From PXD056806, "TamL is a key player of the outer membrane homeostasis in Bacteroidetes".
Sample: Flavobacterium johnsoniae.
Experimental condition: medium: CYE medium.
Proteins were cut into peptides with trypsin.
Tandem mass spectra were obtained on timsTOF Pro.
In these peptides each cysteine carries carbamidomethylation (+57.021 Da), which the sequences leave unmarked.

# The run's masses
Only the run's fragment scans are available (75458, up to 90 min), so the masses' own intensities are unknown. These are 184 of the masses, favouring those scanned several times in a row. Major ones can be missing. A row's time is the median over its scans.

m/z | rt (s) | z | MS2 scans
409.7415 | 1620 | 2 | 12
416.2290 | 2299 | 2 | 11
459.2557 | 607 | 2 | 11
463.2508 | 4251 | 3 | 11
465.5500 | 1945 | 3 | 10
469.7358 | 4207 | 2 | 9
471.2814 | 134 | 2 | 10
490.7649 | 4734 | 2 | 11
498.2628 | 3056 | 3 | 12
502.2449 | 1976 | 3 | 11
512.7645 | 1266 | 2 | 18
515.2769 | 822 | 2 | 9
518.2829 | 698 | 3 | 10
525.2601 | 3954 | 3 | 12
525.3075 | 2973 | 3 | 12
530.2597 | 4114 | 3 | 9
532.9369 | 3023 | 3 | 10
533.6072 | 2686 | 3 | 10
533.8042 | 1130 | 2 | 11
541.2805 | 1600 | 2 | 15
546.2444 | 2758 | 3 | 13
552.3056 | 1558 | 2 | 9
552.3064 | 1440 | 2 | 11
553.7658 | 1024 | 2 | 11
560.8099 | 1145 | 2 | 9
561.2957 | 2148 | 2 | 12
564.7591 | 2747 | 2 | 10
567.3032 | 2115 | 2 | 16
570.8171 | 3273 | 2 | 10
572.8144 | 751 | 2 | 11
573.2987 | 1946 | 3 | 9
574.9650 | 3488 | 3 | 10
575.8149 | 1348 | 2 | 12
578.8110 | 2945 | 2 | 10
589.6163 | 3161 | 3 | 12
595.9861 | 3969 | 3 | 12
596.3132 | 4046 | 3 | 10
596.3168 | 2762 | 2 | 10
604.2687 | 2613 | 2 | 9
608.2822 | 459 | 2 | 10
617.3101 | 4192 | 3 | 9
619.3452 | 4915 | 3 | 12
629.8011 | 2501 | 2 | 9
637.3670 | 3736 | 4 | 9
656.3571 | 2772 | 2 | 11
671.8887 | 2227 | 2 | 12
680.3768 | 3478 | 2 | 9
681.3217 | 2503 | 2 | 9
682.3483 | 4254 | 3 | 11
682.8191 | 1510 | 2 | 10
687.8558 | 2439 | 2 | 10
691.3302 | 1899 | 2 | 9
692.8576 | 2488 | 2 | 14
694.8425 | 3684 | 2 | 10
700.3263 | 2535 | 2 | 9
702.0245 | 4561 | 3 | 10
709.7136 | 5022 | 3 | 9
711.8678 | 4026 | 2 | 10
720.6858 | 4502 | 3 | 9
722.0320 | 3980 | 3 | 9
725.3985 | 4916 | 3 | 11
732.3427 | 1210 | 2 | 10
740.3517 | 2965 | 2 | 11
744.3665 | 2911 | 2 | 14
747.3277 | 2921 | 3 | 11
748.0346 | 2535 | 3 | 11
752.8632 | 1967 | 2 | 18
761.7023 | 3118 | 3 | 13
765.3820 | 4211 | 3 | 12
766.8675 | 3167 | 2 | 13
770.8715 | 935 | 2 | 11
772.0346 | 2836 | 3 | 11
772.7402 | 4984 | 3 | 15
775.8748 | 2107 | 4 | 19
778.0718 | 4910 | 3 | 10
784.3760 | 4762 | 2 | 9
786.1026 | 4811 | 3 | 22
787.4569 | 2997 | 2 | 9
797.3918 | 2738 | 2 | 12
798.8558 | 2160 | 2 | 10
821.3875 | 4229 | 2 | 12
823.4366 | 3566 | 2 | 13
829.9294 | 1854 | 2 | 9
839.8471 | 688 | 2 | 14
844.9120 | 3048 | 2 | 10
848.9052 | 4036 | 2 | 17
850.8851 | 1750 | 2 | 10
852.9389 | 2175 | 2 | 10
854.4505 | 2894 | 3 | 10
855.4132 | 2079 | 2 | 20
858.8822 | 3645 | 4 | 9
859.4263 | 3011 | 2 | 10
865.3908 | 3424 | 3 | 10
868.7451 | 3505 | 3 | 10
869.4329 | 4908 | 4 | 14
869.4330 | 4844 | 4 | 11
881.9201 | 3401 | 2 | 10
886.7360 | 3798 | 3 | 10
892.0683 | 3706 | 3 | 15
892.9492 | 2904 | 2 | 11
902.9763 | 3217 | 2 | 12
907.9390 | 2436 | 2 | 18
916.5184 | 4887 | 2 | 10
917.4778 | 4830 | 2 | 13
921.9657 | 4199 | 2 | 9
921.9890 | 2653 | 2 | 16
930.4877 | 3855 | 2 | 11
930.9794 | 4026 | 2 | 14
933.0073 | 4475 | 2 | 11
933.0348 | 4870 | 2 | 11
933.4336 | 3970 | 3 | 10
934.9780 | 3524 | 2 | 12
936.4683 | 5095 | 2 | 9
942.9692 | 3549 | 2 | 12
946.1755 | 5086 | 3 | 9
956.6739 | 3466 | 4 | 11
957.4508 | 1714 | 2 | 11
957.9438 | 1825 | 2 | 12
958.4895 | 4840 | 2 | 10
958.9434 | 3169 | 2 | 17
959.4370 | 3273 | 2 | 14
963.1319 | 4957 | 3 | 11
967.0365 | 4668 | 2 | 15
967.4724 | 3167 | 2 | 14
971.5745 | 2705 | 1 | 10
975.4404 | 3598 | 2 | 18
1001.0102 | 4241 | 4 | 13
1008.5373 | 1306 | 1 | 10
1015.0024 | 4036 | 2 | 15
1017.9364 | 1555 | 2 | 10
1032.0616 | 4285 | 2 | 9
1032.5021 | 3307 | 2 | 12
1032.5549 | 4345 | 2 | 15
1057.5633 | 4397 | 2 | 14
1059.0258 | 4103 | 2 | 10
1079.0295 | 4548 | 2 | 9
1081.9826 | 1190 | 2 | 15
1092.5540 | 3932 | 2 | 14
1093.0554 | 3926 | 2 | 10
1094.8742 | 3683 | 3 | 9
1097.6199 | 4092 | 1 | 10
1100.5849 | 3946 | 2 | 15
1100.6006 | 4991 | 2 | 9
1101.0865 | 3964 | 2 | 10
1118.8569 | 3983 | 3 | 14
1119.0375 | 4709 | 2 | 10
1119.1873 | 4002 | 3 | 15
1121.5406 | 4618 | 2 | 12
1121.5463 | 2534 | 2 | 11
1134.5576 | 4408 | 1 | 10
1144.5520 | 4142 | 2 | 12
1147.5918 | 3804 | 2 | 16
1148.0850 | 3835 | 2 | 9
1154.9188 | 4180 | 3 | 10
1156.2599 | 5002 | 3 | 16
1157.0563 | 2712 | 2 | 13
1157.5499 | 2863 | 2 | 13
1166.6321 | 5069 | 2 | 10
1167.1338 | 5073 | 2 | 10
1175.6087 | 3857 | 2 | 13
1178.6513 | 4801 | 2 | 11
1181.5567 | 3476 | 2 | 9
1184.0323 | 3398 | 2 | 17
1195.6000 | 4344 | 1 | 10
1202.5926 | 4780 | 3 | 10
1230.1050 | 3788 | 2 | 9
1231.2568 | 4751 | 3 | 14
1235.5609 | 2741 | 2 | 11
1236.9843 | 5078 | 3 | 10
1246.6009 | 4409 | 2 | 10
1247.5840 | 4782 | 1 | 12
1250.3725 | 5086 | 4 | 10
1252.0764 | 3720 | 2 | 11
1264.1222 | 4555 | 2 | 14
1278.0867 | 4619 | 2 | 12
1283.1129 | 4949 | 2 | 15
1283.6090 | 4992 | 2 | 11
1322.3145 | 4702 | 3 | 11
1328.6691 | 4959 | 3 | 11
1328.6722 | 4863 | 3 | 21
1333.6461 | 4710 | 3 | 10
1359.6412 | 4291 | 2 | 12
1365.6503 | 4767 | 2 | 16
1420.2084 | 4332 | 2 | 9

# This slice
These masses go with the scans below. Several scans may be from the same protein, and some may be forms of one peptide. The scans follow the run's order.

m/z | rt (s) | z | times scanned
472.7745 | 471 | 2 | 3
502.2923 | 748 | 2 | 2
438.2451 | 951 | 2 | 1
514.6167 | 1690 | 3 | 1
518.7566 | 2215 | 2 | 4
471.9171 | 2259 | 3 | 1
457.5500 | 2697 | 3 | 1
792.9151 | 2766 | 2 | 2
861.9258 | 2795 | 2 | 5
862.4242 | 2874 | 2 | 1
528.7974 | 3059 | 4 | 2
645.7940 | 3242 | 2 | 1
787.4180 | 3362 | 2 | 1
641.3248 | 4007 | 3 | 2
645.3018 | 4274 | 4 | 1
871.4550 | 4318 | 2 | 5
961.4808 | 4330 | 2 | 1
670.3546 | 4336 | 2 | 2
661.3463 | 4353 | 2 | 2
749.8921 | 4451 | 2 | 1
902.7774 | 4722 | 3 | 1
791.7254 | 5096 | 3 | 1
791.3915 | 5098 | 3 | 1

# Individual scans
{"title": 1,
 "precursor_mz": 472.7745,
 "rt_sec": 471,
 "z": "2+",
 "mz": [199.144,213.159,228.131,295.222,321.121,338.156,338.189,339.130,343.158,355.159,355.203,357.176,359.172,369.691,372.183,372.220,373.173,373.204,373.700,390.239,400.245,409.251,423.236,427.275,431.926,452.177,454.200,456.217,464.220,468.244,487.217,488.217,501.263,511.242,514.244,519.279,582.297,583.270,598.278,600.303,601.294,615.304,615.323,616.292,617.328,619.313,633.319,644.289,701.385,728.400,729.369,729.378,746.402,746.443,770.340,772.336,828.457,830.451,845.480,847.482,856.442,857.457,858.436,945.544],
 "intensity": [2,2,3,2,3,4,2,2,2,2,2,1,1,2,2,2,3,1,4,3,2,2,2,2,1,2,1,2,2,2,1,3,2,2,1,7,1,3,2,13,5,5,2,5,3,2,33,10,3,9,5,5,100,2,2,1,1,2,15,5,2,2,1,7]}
Peptide matches:
- VVLNEKDK (firm, 99%)
From: Peptidase family S9B, dipeptidylpeptidase IV domain protein (Fjoh_1419, A5FK22)
Assignments: 390.239: y3; 519.279: y4; 633.319: y5; 746.402: y6; 373.700: y6 2+; 845.480: y7; 423.236: y7 2+; 199.144: b2; 372.220: y3-H2O; 373.204: y3-NH3; 501.263: y4-H2O; 615.304: y5-H2O; 616.292: y5-NH3; 728.400: y6-H2O; 729.378: y6-NH3; 828.457: y7-NH3; 409.251: b4-NH3; 213.159: internal VL; 355.159: internal EKD-H2O; 357.176: internal LNE; 373.173: internal EKD; 487.217: internal NEKD

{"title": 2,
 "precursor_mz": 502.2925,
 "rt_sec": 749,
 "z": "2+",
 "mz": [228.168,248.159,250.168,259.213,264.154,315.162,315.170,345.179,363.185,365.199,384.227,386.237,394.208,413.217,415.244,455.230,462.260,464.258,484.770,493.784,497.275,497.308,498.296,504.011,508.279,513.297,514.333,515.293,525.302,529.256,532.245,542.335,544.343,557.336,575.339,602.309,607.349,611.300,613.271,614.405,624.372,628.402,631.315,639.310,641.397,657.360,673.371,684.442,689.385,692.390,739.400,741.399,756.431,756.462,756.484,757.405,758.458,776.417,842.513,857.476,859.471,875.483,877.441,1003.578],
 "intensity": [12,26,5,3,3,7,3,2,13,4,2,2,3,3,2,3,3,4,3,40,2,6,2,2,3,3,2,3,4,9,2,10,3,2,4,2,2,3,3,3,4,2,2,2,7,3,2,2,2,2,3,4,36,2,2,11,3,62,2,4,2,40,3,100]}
Peptide matches:
- KVSNLVDTK (firm, 99%)
From: Peptidase family S9B, dipeptidylpeptidase IV domain protein (Fjoh_1419, A5FK22)
Assignments: 248.159: y2; 363.185: y3; 462.260: y4; 575.339: y5; 689.385: y6; 776.417: y7; 875.483: y8; 228.168: b2; 542.335: b5; 641.397: b6; 756.431: b7; 857.476: b8; 345.179: y3-H2O; 557.336: y5-H2O; 525.302: b5-NH3; 624.372: b6-NH3; 739.400: b7-NH3; 514.333: a5; 493.784: p-NH3 2+; 1003.578: p

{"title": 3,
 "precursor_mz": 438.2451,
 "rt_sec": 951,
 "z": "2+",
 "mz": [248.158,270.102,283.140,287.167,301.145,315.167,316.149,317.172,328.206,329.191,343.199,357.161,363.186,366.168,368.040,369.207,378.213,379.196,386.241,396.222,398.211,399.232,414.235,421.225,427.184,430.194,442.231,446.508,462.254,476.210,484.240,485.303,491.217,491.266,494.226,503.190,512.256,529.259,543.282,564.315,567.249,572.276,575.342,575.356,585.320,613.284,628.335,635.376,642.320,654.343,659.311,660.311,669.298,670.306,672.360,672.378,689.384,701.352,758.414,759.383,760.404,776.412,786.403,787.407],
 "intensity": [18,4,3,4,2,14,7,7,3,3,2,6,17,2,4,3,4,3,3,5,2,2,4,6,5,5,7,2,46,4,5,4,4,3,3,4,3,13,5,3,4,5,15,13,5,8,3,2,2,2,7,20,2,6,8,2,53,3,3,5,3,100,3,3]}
Compared with scan 2, the neutral mass is about 128.09 Da lighter. Recurring here: that scan's y2, y3, y4, y5, y6 and y7. Moved by the same mass: that scan's b5 to 414.235 (b4 here), b7 to 628.335 (b6 here).
Peptide matches:
- VSNLVDTK (firm, 99%)
From: Peptidase family S9B, dipeptidylpeptidase IV domain protein (Fjoh_1419, A5FK22)
Assignments: 248.158: y2; 363.186: y3; 462.254: y4; 575.342: y5; 689.384: y6; 776.412: y7; 301.145: b3; 414.235: b4; 628.335: b6; 672.360: y6-NH3; 758.414: y7-H2O; 759.383: y7-NH3; 283.140: b3-H2O; 396.222: b4-H2O; 386.241: a4; 315.167: internal SNL; 316.149: internal VDT; 442.231: internal NLVD

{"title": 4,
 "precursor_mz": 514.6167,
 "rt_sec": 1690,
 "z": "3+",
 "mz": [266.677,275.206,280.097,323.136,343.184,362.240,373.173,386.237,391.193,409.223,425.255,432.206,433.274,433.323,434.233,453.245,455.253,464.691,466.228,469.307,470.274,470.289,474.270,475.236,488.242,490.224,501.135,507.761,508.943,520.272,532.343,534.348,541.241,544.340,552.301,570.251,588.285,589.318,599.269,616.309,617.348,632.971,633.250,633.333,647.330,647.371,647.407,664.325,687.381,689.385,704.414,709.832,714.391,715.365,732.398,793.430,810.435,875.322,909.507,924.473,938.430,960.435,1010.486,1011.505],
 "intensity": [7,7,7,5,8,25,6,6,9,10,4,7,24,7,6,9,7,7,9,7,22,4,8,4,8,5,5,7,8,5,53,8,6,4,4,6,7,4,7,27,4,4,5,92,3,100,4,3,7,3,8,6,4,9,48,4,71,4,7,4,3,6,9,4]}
Peptide matches:
- KNNLYVYDVASKK (firm, 99%)
From: Peptidase family S9B, dipeptidylpeptidase IV domain protein (Fjoh_1419, A5FK22)
Assignments: 275.206: y2; 362.240: y3; 433.274: y4; 532.343: y5; 266.677: y5 2+; 647.371: y6; 810.435: y7; 909.507: y8; 455.253: y8 2+; 470.274: b4; 633.333: b5; 732.398: b6; 1010.486: b8; 453.245: b4-NH3; 616.309: b5-NH3; 714.391: b6-H2O; 715.365: b6-NH3; 508.943: p-NH3 3+; 373.173: internal DVAS; 386.237: internal VASK; 391.193: internal NLY

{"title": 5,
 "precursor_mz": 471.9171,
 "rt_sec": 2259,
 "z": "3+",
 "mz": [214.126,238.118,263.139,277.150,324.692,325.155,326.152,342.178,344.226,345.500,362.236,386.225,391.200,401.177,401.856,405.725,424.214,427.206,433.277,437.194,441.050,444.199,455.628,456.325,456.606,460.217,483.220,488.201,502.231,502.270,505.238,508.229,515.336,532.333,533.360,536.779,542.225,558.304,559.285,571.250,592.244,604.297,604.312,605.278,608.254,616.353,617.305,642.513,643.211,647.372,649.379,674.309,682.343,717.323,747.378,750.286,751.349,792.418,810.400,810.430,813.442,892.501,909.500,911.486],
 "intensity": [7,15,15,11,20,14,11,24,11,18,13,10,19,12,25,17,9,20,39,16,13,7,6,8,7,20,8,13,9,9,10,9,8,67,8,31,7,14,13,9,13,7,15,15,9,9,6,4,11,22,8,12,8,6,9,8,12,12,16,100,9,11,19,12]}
Against scan 4, the neutral mass is about 128.10 Da lighter. Recurring here: that scan's y3, y4, y6, y7 and y8. Shifted by that mass: that scan's b4 to 342.178 (b3 here), b5 to 505.238 (b4 here), b6 to 604.312 (b5 here).
Peptide matches:
- NNLYVYDVASKK (firm, 99%)
From: Peptidase family S9B, dipeptidylpeptidase IV domain protein (Fjoh_1419, A5FK22)
Assignments: 362.236: y3; 433.277: y4; 647.372: y6; 810.430: y7; 405.725: y7 2+; 909.500: y8; 536.779: y9 2+; 342.178: b3; 505.238: b4; 604.312: b5; 344.226: y3-H2O; 792.418: y7-H2O; 325.155: b3-NH3

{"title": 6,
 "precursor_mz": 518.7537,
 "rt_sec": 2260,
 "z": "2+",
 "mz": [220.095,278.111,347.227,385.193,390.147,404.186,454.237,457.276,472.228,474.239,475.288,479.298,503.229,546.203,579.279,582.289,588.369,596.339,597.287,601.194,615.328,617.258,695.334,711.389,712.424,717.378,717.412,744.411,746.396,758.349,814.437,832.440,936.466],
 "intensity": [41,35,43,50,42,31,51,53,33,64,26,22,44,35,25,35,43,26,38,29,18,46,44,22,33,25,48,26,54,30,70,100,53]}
Peptide matches:
- GM(+15.99)DELQSLK (firm, 99%)
From: Peptidase family S9B, dipeptidylpeptidase IV domain protein (Fjoh_1419, A5FK22)
Assignments: 347.227: y3; 475.288: y4; 588.369: y5; 717.412: y6; 832.440: y7; 457.276: y4-H2O

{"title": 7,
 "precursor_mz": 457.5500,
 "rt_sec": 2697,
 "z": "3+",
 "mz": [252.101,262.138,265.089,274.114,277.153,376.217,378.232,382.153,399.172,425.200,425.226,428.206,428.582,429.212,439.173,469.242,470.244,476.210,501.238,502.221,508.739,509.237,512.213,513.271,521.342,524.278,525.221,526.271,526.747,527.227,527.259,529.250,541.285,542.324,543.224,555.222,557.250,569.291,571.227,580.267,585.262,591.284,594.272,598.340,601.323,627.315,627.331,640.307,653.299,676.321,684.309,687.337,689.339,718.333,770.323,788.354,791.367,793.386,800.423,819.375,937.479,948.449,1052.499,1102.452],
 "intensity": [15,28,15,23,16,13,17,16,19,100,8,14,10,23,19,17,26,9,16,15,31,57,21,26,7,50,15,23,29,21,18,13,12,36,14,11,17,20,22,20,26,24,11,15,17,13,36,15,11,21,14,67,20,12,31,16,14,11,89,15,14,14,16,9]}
Peptide matches:
- DGFNHIYVYDK (firm, 99%)
From: Peptidase family S9B, dipeptidylpeptidase IV domain protein (Fjoh_1419, A5FK22)
Assignments: 262.138: y2; 425.200: y3; 524.278: y4; 687.337: y5; 800.423: y6; 937.479: y7; 469.242: y7 2+; 526.271: y8 2+; 571.227: b5; 684.309: b6; 591.284: y9-NH3 2+

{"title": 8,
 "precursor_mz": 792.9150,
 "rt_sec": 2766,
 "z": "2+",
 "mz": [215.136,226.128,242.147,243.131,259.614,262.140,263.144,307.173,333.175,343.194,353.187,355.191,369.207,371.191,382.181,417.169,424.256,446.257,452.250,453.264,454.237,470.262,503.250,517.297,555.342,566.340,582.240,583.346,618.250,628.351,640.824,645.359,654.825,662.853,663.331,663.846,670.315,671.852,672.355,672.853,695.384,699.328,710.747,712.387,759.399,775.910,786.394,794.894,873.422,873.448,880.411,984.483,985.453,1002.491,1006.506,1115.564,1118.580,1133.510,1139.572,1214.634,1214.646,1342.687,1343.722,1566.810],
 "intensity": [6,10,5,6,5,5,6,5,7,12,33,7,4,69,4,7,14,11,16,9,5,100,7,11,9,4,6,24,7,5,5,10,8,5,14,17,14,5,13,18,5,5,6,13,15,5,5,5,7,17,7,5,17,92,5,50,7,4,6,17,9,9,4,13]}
Peptide matches:
- EIQVIENNQALADK (firm, 99%)
From: Peptidase family S9B, dipeptidylpeptidase IV domain protein (Fjoh_1419, A5FK22)
Assignments: 262.140: y2; 333.175: y3; 446.257: y4; 517.297: y5; 645.359: y6; 759.399: y7; 873.448: y8; 1002.491: y9; 1115.564: y10; 1214.634: y11; 1342.687: y12; 671.852: y12 2+; 243.131: b2; 371.191: b3; 470.262: b4; 583.346: b5; 712.387: b6; 1139.572: b10; 984.483: y9-H2O; 985.453: y9-NH3; 662.853: y12-H2O 2+; 663.331: y12-NH3 2+; 353.187: b3-H2O; 452.250: b4-H2O; 215.136: a2; 343.194: a3

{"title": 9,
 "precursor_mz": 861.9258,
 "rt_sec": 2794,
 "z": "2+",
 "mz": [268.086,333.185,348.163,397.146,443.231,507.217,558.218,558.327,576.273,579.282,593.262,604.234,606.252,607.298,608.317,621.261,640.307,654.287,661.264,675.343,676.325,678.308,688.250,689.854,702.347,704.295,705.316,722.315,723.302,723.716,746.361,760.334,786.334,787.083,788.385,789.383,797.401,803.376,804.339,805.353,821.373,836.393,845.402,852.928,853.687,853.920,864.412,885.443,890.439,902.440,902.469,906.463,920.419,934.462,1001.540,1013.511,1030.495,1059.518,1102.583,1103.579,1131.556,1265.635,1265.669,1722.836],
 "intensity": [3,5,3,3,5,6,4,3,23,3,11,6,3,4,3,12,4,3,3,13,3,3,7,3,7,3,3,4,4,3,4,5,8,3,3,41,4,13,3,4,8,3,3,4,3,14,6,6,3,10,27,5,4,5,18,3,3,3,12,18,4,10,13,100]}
Peptide matches:
- NTNQYTVLNVDQASR (firm, 99%)
From: Peptidase family S9B, dipeptidylpeptidase IV domain protein (Fjoh_1419, A5FK22)
Assignments: 333.185: y3; 576.273: y5; 675.343: y6; 789.383: y7; 902.469: y8; 1001.540: y9; 1102.583: y10; 1265.635: y11; 621.261: b5; 722.315: b6; 821.373: b7; 934.462: b8; 443.231: y4-H2O; 885.443: y8-NH3; 604.234: b5-NH3; 704.295: b6-H2O; 803.376: b7-H2O; 804.339: b7-NH3; 1030.495: b9-H2O; 593.262: a5; 906.463: a8; 852.928: p-H2O 2+; 1722.836: p; 507.217: internal TNQY

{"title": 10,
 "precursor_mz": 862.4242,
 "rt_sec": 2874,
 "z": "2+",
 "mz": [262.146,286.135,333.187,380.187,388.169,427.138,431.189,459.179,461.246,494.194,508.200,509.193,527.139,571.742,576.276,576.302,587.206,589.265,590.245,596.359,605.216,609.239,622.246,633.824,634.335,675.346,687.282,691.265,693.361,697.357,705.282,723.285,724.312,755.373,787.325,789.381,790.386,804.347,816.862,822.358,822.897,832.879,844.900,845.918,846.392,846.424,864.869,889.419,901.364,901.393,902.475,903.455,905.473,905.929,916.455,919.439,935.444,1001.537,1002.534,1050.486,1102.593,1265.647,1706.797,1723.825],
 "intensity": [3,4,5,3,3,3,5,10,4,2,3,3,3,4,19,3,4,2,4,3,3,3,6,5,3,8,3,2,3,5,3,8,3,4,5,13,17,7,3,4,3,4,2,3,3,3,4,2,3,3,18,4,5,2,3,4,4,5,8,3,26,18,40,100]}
Relative to scan 9, this peptide measures about 1.00 Da heavier. Recurring here: scan 9's y3, y5, y6, y7, y8, y9, y10 and y11. Moved by the same mass: scan 9's b5 to 622.246, b7 to 822.358, b8 to 935.444.
Peptide matches:
- N(+0.98)TNQYTVLNVDQASR (tentative, 55%)
- NTN(+0.98)QYTVLNVDQASR (speculative, 30%)
Too few site-determining ions to place the modification firmly.
From: Peptidase family S9B, dipeptidylpeptidase IV domain protein (Fjoh_1419, A5FK22)
Assignments (top candidate): 333.187: y3; 461.246: y4; 576.276: y5; 675.346: y6; 789.381: y7; 902.475: y8; 1001.537: y9; 1102.593: y10; 1265.647: y11; 697.357: y12 2+; 459.179: b4; 622.246: b5; 723.285: b6; 822.358: b7; 935.444: b8; 605.216: b5-NH3; 705.282: b6-H2O; 804.347: b7-H2O; 431.189: a4; 1723.825: p

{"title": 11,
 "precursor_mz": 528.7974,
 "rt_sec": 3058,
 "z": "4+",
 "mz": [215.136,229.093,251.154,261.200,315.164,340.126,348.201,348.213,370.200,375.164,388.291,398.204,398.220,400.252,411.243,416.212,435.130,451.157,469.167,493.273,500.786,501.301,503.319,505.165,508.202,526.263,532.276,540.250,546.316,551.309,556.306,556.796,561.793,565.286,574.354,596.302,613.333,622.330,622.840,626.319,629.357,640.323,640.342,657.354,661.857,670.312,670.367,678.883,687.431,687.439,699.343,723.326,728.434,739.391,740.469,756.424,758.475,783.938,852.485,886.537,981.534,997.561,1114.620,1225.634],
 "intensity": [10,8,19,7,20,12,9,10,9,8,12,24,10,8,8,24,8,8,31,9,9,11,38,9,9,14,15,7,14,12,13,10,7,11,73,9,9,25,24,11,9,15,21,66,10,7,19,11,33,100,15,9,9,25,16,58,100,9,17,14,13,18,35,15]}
Peptide matches:
- TGKEIQVIENNQALADKLK (firm, 99%)
From: Peptidase family S9B, dipeptidylpeptidase IV domain protein (Fjoh_1419, A5FK22)
Assignments: 388.291: y3; 503.319: y4; 574.354: y5; 687.439: y6; 758.475: y7; 886.537: y8; 500.786: y9 2+; 1114.620: y10; 622.330: y11 2+; 678.883: y12 2+; 416.212: b4; 657.354: b6; 756.424: b7; 556.796: b10 2+; 740.469: y7-H2O; 613.333: y11-H2O 2+; 670.367: y12-NH3 2+; 398.204: b4-H2O; 640.323: b6-NH3; 739.391: b7-NH3; 370.200: b7-NH3 2+; 852.485: b8-NH3; 629.357: a6; 229.093: internal NN; 315.164: internal GKE

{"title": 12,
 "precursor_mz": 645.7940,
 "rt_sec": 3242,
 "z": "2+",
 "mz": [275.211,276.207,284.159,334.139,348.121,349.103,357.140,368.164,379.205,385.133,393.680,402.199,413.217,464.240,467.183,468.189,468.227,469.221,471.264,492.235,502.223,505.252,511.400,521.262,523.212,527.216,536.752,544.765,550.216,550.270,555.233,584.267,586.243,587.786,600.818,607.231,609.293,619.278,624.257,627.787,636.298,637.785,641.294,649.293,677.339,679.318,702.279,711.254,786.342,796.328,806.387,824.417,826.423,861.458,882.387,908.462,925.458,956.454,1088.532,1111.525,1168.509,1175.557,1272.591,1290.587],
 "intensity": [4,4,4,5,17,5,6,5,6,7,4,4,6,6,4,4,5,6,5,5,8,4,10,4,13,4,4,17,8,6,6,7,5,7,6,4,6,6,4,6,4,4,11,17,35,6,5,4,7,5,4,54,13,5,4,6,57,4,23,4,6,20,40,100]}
Peptide matches:
- DSYTFDASEKK (firm, 99%)
From: Peptidase family S9B, dipeptidylpeptidase IV domain protein (Fjoh_1419, A5FK22)
Assignments: 275.211: y2; 677.339: y6; 824.417: y7; 925.458: y8; 1088.532: y9; 544.765: y9 2+; 1175.557: y10; 467.183: b4; 348.121: b3-H2O; 711.254: b6-H2O; 1290.587: p; 334.139: internal FDA; 527.216: internal YTFD

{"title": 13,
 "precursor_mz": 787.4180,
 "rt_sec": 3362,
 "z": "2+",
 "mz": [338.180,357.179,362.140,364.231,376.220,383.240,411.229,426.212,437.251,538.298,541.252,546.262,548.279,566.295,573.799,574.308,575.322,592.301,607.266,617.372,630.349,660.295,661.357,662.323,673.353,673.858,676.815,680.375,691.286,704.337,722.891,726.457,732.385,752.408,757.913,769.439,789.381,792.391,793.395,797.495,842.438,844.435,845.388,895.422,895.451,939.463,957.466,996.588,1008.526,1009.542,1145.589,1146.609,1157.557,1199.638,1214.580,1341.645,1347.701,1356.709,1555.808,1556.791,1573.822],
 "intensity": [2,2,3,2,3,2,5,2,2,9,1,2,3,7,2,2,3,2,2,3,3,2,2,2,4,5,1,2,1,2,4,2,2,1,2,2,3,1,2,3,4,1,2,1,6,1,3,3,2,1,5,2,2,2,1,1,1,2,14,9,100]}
Peptide matches:
- EVSLHIYDVAAGTAK (firm, 99%)
From: Peptidase family S9B, dipeptidylpeptidase IV domain protein (Fjoh_1419, A5FK22)
Assignments: 376.220: y4; 732.385: y8; 895.451: y9; 1008.526: y10; 1145.589: y11; 673.353: y13 2+; 722.891: y14 2+; 566.295: b5; 842.438: b7; 957.466: b8; 411.229: b4-H2O; 548.279: b5-H2O; 661.357: b6-H2O; 939.463: b8-H2O; 538.298: a5; 1573.822: p; 338.180: internal SLH; 357.179: internal DVAA; 364.231: internal LHI; 437.251: internal VSLH; 673.858: y13 2+ iso1

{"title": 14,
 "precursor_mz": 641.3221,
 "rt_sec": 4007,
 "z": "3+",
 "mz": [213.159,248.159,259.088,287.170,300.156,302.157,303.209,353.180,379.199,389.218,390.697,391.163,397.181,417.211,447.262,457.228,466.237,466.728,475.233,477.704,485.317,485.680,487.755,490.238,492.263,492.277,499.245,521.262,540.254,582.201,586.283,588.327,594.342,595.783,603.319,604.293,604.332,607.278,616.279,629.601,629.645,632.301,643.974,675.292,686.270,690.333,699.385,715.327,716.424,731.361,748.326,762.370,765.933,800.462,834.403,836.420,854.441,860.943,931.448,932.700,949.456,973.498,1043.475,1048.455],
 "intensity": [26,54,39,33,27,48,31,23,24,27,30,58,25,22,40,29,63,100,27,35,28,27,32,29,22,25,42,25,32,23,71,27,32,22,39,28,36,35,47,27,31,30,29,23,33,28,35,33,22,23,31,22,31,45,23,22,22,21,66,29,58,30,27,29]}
Peptide matches:
- LVDFQIQEPTFSPDGTK (good, 90%)
From: Peptidase family S9B, dipeptidylpeptidase IV domain protein (Fjoh_1419, A5FK22)
Assignments: 248.159: y2; 604.293: y6; 949.456: y9; 475.233: y9 2+; 213.159: b2; 603.319: b5; 973.498: b8; 287.170: y3-H2O; 499.245: y5-H2O; 834.403: y8-H2O; 931.448: y9-H2O; 586.283: b5-NH3; 389.218: internal FQI; 391.163: internal DFQ

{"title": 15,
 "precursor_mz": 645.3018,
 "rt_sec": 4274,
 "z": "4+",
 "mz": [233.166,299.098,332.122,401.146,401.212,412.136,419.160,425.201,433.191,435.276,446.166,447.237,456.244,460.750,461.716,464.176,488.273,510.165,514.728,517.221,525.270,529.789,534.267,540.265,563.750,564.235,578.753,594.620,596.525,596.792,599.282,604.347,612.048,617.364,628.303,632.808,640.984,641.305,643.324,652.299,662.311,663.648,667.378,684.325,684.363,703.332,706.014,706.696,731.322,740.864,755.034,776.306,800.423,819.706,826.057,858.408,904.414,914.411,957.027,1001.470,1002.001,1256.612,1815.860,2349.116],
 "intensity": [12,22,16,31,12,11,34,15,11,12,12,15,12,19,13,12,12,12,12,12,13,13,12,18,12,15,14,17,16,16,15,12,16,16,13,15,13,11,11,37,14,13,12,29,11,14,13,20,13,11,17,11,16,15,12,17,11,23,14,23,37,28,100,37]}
Peptide matches:
- DNSFIWTSEKDGFNHIYVYDK (good, 90%)
From: Peptidase family S9B, dipeptidylpeptidase IV domain protein (Fjoh_1419, A5FK22)
Assignments: 425.201: y3; 800.423: y6; 628.303: y10 2+; 1815.860: y15; 1001.470: y16 2+; 2349.116: y19; 464.176: b4; 740.864: y12-H2O 2+; 299.098: b3-H2O; 446.166: b4-H2O; 447.237: internal FIW; 534.267: internal SFIW

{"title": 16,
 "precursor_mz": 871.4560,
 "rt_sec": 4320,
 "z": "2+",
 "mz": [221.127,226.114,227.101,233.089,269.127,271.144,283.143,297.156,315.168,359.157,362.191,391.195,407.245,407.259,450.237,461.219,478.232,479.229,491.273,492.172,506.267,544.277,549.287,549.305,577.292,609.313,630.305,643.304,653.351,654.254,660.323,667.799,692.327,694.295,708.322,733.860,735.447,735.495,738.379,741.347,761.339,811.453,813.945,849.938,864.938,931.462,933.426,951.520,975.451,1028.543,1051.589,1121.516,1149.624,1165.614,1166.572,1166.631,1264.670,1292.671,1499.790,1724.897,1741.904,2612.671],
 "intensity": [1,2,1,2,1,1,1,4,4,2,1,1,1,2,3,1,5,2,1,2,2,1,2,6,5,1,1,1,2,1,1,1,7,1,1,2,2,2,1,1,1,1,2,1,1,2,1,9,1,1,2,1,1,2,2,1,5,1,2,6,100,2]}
Peptide matches:
- DKAYVDVTDNLTFLK (firm, 99%)
From: Peptidase family S9B, dipeptidylpeptidase IV domain protein (Fjoh_1419, A5FK22)
Assignments: 735.447: y6; 951.520: y8; 1165.614: y10; 1264.670: y11; 813.945: y14 2+; 315.168: b3; 478.232: b4; 692.327: b6; 1121.516: b10; 227.101: b2-NH3; 297.156: b3-H2O; 450.237: a4; 1741.904: p

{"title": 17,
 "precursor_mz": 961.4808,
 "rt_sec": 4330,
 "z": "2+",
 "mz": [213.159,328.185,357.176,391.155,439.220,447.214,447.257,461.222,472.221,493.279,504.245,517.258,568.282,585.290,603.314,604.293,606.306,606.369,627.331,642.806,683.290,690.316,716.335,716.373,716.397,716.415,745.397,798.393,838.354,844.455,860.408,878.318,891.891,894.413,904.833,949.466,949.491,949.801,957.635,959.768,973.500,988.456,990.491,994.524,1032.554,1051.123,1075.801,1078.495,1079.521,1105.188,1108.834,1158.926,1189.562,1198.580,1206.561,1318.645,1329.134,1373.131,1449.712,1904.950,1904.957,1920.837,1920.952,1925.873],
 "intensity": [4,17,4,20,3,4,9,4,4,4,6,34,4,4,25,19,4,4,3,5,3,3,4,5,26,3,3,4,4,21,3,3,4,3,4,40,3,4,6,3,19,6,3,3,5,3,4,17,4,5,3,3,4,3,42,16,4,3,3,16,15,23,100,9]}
The same neutral mass as scan 14, in a different charge state, but 5 min later. The peaks in common include that scan's b2, b5, b8, y6 and y9.
Peptide matches:
- LVDFQIQEPTFSPDGTK (firm, 99%)
From: Peptidase family S9B, dipeptidylpeptidase IV domain protein (Fjoh_1419, A5FK22)
Assignments: 517.258: y5; 604.293: y6; 949.466: y9; 1078.495: y10; 1206.561: y11; 213.159: b2; 328.185: b3; 603.314: b5; 716.397: b6; 844.455: b7; 973.500: b8; 504.245: internal DFQI

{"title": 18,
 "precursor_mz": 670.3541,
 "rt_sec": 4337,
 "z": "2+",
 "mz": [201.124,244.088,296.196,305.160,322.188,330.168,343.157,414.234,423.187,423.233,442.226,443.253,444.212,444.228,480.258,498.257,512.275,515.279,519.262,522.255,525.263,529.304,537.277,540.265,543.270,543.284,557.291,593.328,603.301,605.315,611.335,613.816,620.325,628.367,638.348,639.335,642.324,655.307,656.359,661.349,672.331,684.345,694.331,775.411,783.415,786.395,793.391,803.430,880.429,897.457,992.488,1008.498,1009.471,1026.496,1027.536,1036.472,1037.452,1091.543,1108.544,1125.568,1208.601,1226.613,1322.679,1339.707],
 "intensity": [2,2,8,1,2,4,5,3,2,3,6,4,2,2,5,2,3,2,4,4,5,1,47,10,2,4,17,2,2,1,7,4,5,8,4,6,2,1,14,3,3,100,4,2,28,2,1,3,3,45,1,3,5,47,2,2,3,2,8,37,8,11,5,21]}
Peptide matches:
- ITVENVFGGTFR (firm, 99%)
From: Peptidase family S9B, dipeptidylpeptidase IV domain protein (Fjoh_1419, A5FK22)
Assignments: 322.188: y2; 423.233: y3; 480.258: y4; 537.277: y5; 684.345: y6; 783.415: y7; 897.457: y8; 1026.496: y9; 1125.568: y10; 1226.613: y11; 613.816: y11 2+; 443.253: b4; 557.291: b5; 656.359: b6; 803.430: b7; 305.160: y2-NH3; 519.262: y5-H2O; 880.429: y8-NH3; 1008.498: y9-H2O; 1009.471: y9-NH3; 1108.544: y10-NH3; 1208.601: y11-H2O; 296.196: b3-H2O; 540.265: b5-NH3; 638.348: b6-H2O; 639.335: b6-NH3; 786.395: b7-NH3; 628.367: a6; 661.349: p-H2O 2+; 1339.707: p; 201.124: internal TV; 330.168: internal TVE; 442.226: internal VENV; 444.212: internal TVEN

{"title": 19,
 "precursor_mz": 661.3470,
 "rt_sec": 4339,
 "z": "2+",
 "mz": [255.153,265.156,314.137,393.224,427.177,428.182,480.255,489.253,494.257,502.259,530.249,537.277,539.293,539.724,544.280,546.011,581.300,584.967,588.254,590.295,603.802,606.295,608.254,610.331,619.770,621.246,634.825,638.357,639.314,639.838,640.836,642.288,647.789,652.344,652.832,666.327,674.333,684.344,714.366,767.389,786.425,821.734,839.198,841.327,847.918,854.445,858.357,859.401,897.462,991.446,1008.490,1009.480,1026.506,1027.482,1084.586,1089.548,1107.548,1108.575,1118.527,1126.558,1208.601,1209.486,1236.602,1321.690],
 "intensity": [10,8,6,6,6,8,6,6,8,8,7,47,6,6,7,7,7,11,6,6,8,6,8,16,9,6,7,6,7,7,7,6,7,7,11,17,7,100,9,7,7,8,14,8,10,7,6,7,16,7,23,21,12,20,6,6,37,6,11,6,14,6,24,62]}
Peptide matches:
- ITVE(-18.01)NVFGGTFR (tentative, 45%)
- IT(-18.01)VENVFGGTFR (tentative, 40%)
Too few site-determining ions to place the modification firmly.
From: Peptidase family S9B, dipeptidylpeptidase IV domain protein (Fjoh_1419, A5FK22)
Assignments (top candidate): 480.255: y4; 537.277: y5; 684.344: y6; 897.462: y8; 1008.490: y9; 1107.548: y10; 1208.601: y11; 638.357: b6; 666.327: y6-H2O; 1089.548: y10-H2O; 652.344: p-H2O 2+; 652.832: p-NH3 2+; 1321.690: p

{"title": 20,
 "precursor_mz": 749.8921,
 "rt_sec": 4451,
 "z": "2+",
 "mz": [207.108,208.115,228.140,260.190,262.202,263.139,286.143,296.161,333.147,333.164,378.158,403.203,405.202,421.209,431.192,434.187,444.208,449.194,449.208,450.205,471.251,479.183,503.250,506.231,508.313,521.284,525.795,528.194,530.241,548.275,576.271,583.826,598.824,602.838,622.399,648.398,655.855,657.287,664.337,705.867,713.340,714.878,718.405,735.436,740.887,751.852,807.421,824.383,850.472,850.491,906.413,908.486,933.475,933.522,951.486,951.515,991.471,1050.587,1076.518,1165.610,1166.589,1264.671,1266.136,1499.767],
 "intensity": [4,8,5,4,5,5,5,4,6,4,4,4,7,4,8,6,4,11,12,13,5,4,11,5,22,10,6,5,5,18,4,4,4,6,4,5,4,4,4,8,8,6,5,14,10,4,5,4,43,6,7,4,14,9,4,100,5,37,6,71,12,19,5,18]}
Against scan 16, the neutral mass is about 243.13 Da lighter. Recurring here: that scan's y6, y8, y10 and y11. Shifted by that mass: scan 16's b6 to 449.208 (b4 here).
Peptide matches:
- AYVDVTDNLTFLK (firm, 99%)
From: Peptidase family S9B, dipeptidylpeptidase IV domain protein (Fjoh_1419, A5FK22)
Assignments: 508.313: y4; 735.436: y6; 850.472: y7; 951.515: y8; 1050.587: y9; 525.795: y9 2+; 1165.610: y10; 1264.671: y11; 449.208: b4; 548.275: b5; 991.471: b9; 718.405: y6-NH3; 933.522: y8-H2O; 705.867: y12-NH3 2+; 431.192: b4-H2O; 421.209: a4; 740.887: p-H2O 2+; 263.139: internal YV; 444.208: internal TDNL

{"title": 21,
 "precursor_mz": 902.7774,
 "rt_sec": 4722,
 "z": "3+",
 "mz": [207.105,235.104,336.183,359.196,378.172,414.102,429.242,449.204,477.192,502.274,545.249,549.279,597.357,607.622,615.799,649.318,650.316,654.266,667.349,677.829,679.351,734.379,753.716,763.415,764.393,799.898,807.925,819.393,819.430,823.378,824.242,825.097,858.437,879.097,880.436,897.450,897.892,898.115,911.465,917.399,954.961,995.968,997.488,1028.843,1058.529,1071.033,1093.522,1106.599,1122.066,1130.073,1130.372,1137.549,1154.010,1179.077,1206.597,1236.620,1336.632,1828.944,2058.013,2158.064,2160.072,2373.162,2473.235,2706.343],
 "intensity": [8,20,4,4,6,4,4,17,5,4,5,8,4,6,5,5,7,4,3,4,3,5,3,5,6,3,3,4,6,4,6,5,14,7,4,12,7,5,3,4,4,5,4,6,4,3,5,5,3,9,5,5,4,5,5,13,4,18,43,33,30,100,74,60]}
Against scan 20, the neutral mass is about 1207.54 Da heavier. Recurring here: scan 20's b4. Moved by the same mass: scan 20's y7 to 2058.013 (y17 here), y10 to 2373.162 (y20 here).
Peptide matches:
- AYVDVTDNLTFLKDNSFIWTSEK (firm, 99%)
From: Peptidase family S9B, dipeptidylpeptidase IV domain protein (Fjoh_1419, A5FK22)
Assignments: 650.316: y5; 997.488: y8; 677.829: y11 2+; 734.379: y12 2+; 807.925: y13 2+; 858.437: y14 2+; 1828.944: y15; 2058.013: y17; 2373.162: y20; 1236.620: y21 2+; 879.097: y22 3+; 235.104: b2; 449.204: b4; 649.318: b6; 1122.066: b19 2+; 1093.522: y9-H2O; 1336.632: y11-H2O; 1071.033: y18-H2O 2+; 2706.343: p

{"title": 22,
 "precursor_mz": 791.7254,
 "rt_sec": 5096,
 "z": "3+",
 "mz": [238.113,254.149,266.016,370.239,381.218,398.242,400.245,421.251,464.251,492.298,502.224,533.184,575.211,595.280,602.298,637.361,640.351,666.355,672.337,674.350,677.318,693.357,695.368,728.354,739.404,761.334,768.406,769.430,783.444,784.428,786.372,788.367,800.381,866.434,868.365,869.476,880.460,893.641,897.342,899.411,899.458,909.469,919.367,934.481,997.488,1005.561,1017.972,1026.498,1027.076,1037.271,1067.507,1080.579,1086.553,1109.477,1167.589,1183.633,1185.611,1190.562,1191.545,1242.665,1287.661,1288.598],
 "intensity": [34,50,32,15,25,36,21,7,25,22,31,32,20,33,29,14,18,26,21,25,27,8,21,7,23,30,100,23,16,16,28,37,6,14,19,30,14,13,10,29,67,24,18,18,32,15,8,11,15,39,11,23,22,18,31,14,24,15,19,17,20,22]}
Peptide matches:
- NAVINGITDWVYEEEFAFVR as its M+1 isotope (good, 85%)
From: Peptidase family S9B, dipeptidylpeptidase IV domain protein (Fjoh_1419, A5FK22)
Assignments: 421.251: y3; 492.298: y4; 768.406: y6; 1026.498: y8; 595.280: y9 2+; 1288.598: y10; 398.242: b4; 783.444: b8; 1183.633: b11; 786.372: y12-H2O 2+; 381.218: b4-NH3; 880.460: b9-H2O; 1067.507: b10-NH3

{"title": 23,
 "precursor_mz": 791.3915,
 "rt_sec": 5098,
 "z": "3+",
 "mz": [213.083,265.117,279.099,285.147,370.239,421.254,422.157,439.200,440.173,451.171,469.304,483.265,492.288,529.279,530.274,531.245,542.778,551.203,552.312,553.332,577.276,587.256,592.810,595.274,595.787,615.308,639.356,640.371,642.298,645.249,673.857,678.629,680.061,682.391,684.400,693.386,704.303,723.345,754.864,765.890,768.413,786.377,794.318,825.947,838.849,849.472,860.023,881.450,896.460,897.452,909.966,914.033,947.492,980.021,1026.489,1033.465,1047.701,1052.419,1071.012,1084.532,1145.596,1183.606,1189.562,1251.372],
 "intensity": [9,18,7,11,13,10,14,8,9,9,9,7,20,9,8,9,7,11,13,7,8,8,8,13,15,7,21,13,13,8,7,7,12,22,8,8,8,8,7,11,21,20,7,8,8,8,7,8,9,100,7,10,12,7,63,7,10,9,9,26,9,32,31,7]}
Peptide matches:
- NAVINGITDWVYEEEFAFVR (good, 90%)
From: Peptidase family S9B, dipeptidylpeptidase IV domain protein (Fjoh_1419, A5FK22)
Assignments: 421.254: y3; 492.288: y4; 639.356: y5; 768.413: y6; 897.452: y7; 1026.489: y8; 1189.562: y9; 595.274: y9 2+; 682.391: b7; 1084.532: b10; 1183.606: b11; 786.377: y12-H2O 2+; 881.450: b9-NH3; 422.157: internal YEE

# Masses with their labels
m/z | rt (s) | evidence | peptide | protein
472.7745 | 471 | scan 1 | VVLNEKDK | Peptidase family S9B, dipeptidylpeptidase IV domain protein (A5FK22)
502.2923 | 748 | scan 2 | KVSNLVDTK | Peptidase family S9B, dipeptidylpeptidase IV domain protein (A5FK22)
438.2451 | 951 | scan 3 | VSNLVDTK | Peptidase family S9B, dipeptidylpeptidase IV domain protein (A5FK22)
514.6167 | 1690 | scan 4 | KNNLYVYDVASKK | Peptidase family S9B, dipeptidylpeptidase IV domain protein (A5FK22)
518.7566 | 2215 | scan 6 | GM(+15.99)DELQSLK | Peptidase family S9B, dipeptidylpeptidase IV domain protein (A5FK22)
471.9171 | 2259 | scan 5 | NNLYVYDVASKK | Peptidase family S9B, dipeptidylpeptidase IV domain protein (A5FK22)
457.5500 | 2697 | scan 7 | DGFNHIYVYDK | Peptidase family S9B, dipeptidylpeptidase IV domain protein (A5FK22)
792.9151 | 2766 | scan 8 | EIQVIENNQALADK | Peptidase family S9B, dipeptidylpeptidase IV domain protein (A5FK22)
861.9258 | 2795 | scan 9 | NTNQYTVLNVDQASR | Peptidase family S9B, dipeptidylpeptidase IV domain protein (A5FK22)
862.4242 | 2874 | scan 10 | N(+0.98)TNQYTVLNVDQASR (site uncertain) | Peptidase family S9B, dipeptidylpeptidase IV domain protein (A5FK22)
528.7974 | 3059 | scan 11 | TGKEIQVIENNQALADKLK | Peptidase family S9B, dipeptidylpeptidase IV domain protein (A5FK22)
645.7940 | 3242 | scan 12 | DSYTFDASEKK | Peptidase family S9B, dipeptidylpeptidase IV domain protein (A5FK22)
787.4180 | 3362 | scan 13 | EVSLHIYDVAAGTAK | Peptidase family S9B, dipeptidylpeptidase IV domain protein (A5FK22)
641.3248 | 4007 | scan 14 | LVDFQIQEPTFSPDGTK | Peptidase family S9B, dipeptidylpeptidase IV domain protein (A5FK22)
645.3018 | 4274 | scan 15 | DNSFIWTSEKDGFNHIYVYDK | Peptidase family S9B, dipeptidylpeptidase IV domain protein (A5FK22)
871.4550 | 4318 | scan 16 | DKAYVDVTDNLTFLK | Peptidase family S9B, dipeptidylpeptidase IV domain protein (A5FK22)
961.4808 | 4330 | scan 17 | LVDFQIQEPTFSPDGTK | Peptidase family S9B, dipeptidylpeptidase IV domain protein (A5FK22)
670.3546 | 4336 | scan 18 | ITVENVFGGTFR | Peptidase family S9B, dipeptidylpeptidase IV domain protein (A5FK22)
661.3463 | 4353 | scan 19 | ITVE(-18.01)NVFGGTFR (site uncertain) | Peptidase family S9B, dipeptidylpeptidase IV domain protein (A5FK22)
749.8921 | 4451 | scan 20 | AYVDVTDNLTFLK | Peptidase family S9B, dipeptidylpeptidase IV domain protein (A5FK22)
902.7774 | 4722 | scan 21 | AYVDVTDNLTFLKDNSFIWTSEK | Peptidase family S9B, dipeptidylpeptidase IV domain protein (A5FK22)
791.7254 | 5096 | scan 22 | NAVINGITDWVYEEEFAFVR as its M+1 isotope | Peptidase family S9B, dipeptidylpeptidase IV domain protein (A5FK22)
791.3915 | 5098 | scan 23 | NAVINGITDWVYEEEFAFVR | Peptidase family S9B, dipeptidylpeptidase IV domain protein (A5FK22)

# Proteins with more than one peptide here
- Scans 1, 2, 3, 4, 5, 6, 7, 8, 9, 10, 11, 12, 13, 14, 15, 16, 17, 18, 19, 20, 21, 22 and 23: 19 peptides of Peptidase family S9B, dipeptidylpeptidase IV domain protein (Fjoh_1419, A5FK22). These scans cover residues 23-34, 37-60, 74-82, 92-102, 134-150, 156-168, 179-198, 249-263, 313-354 and 447-465 of its 723 residues.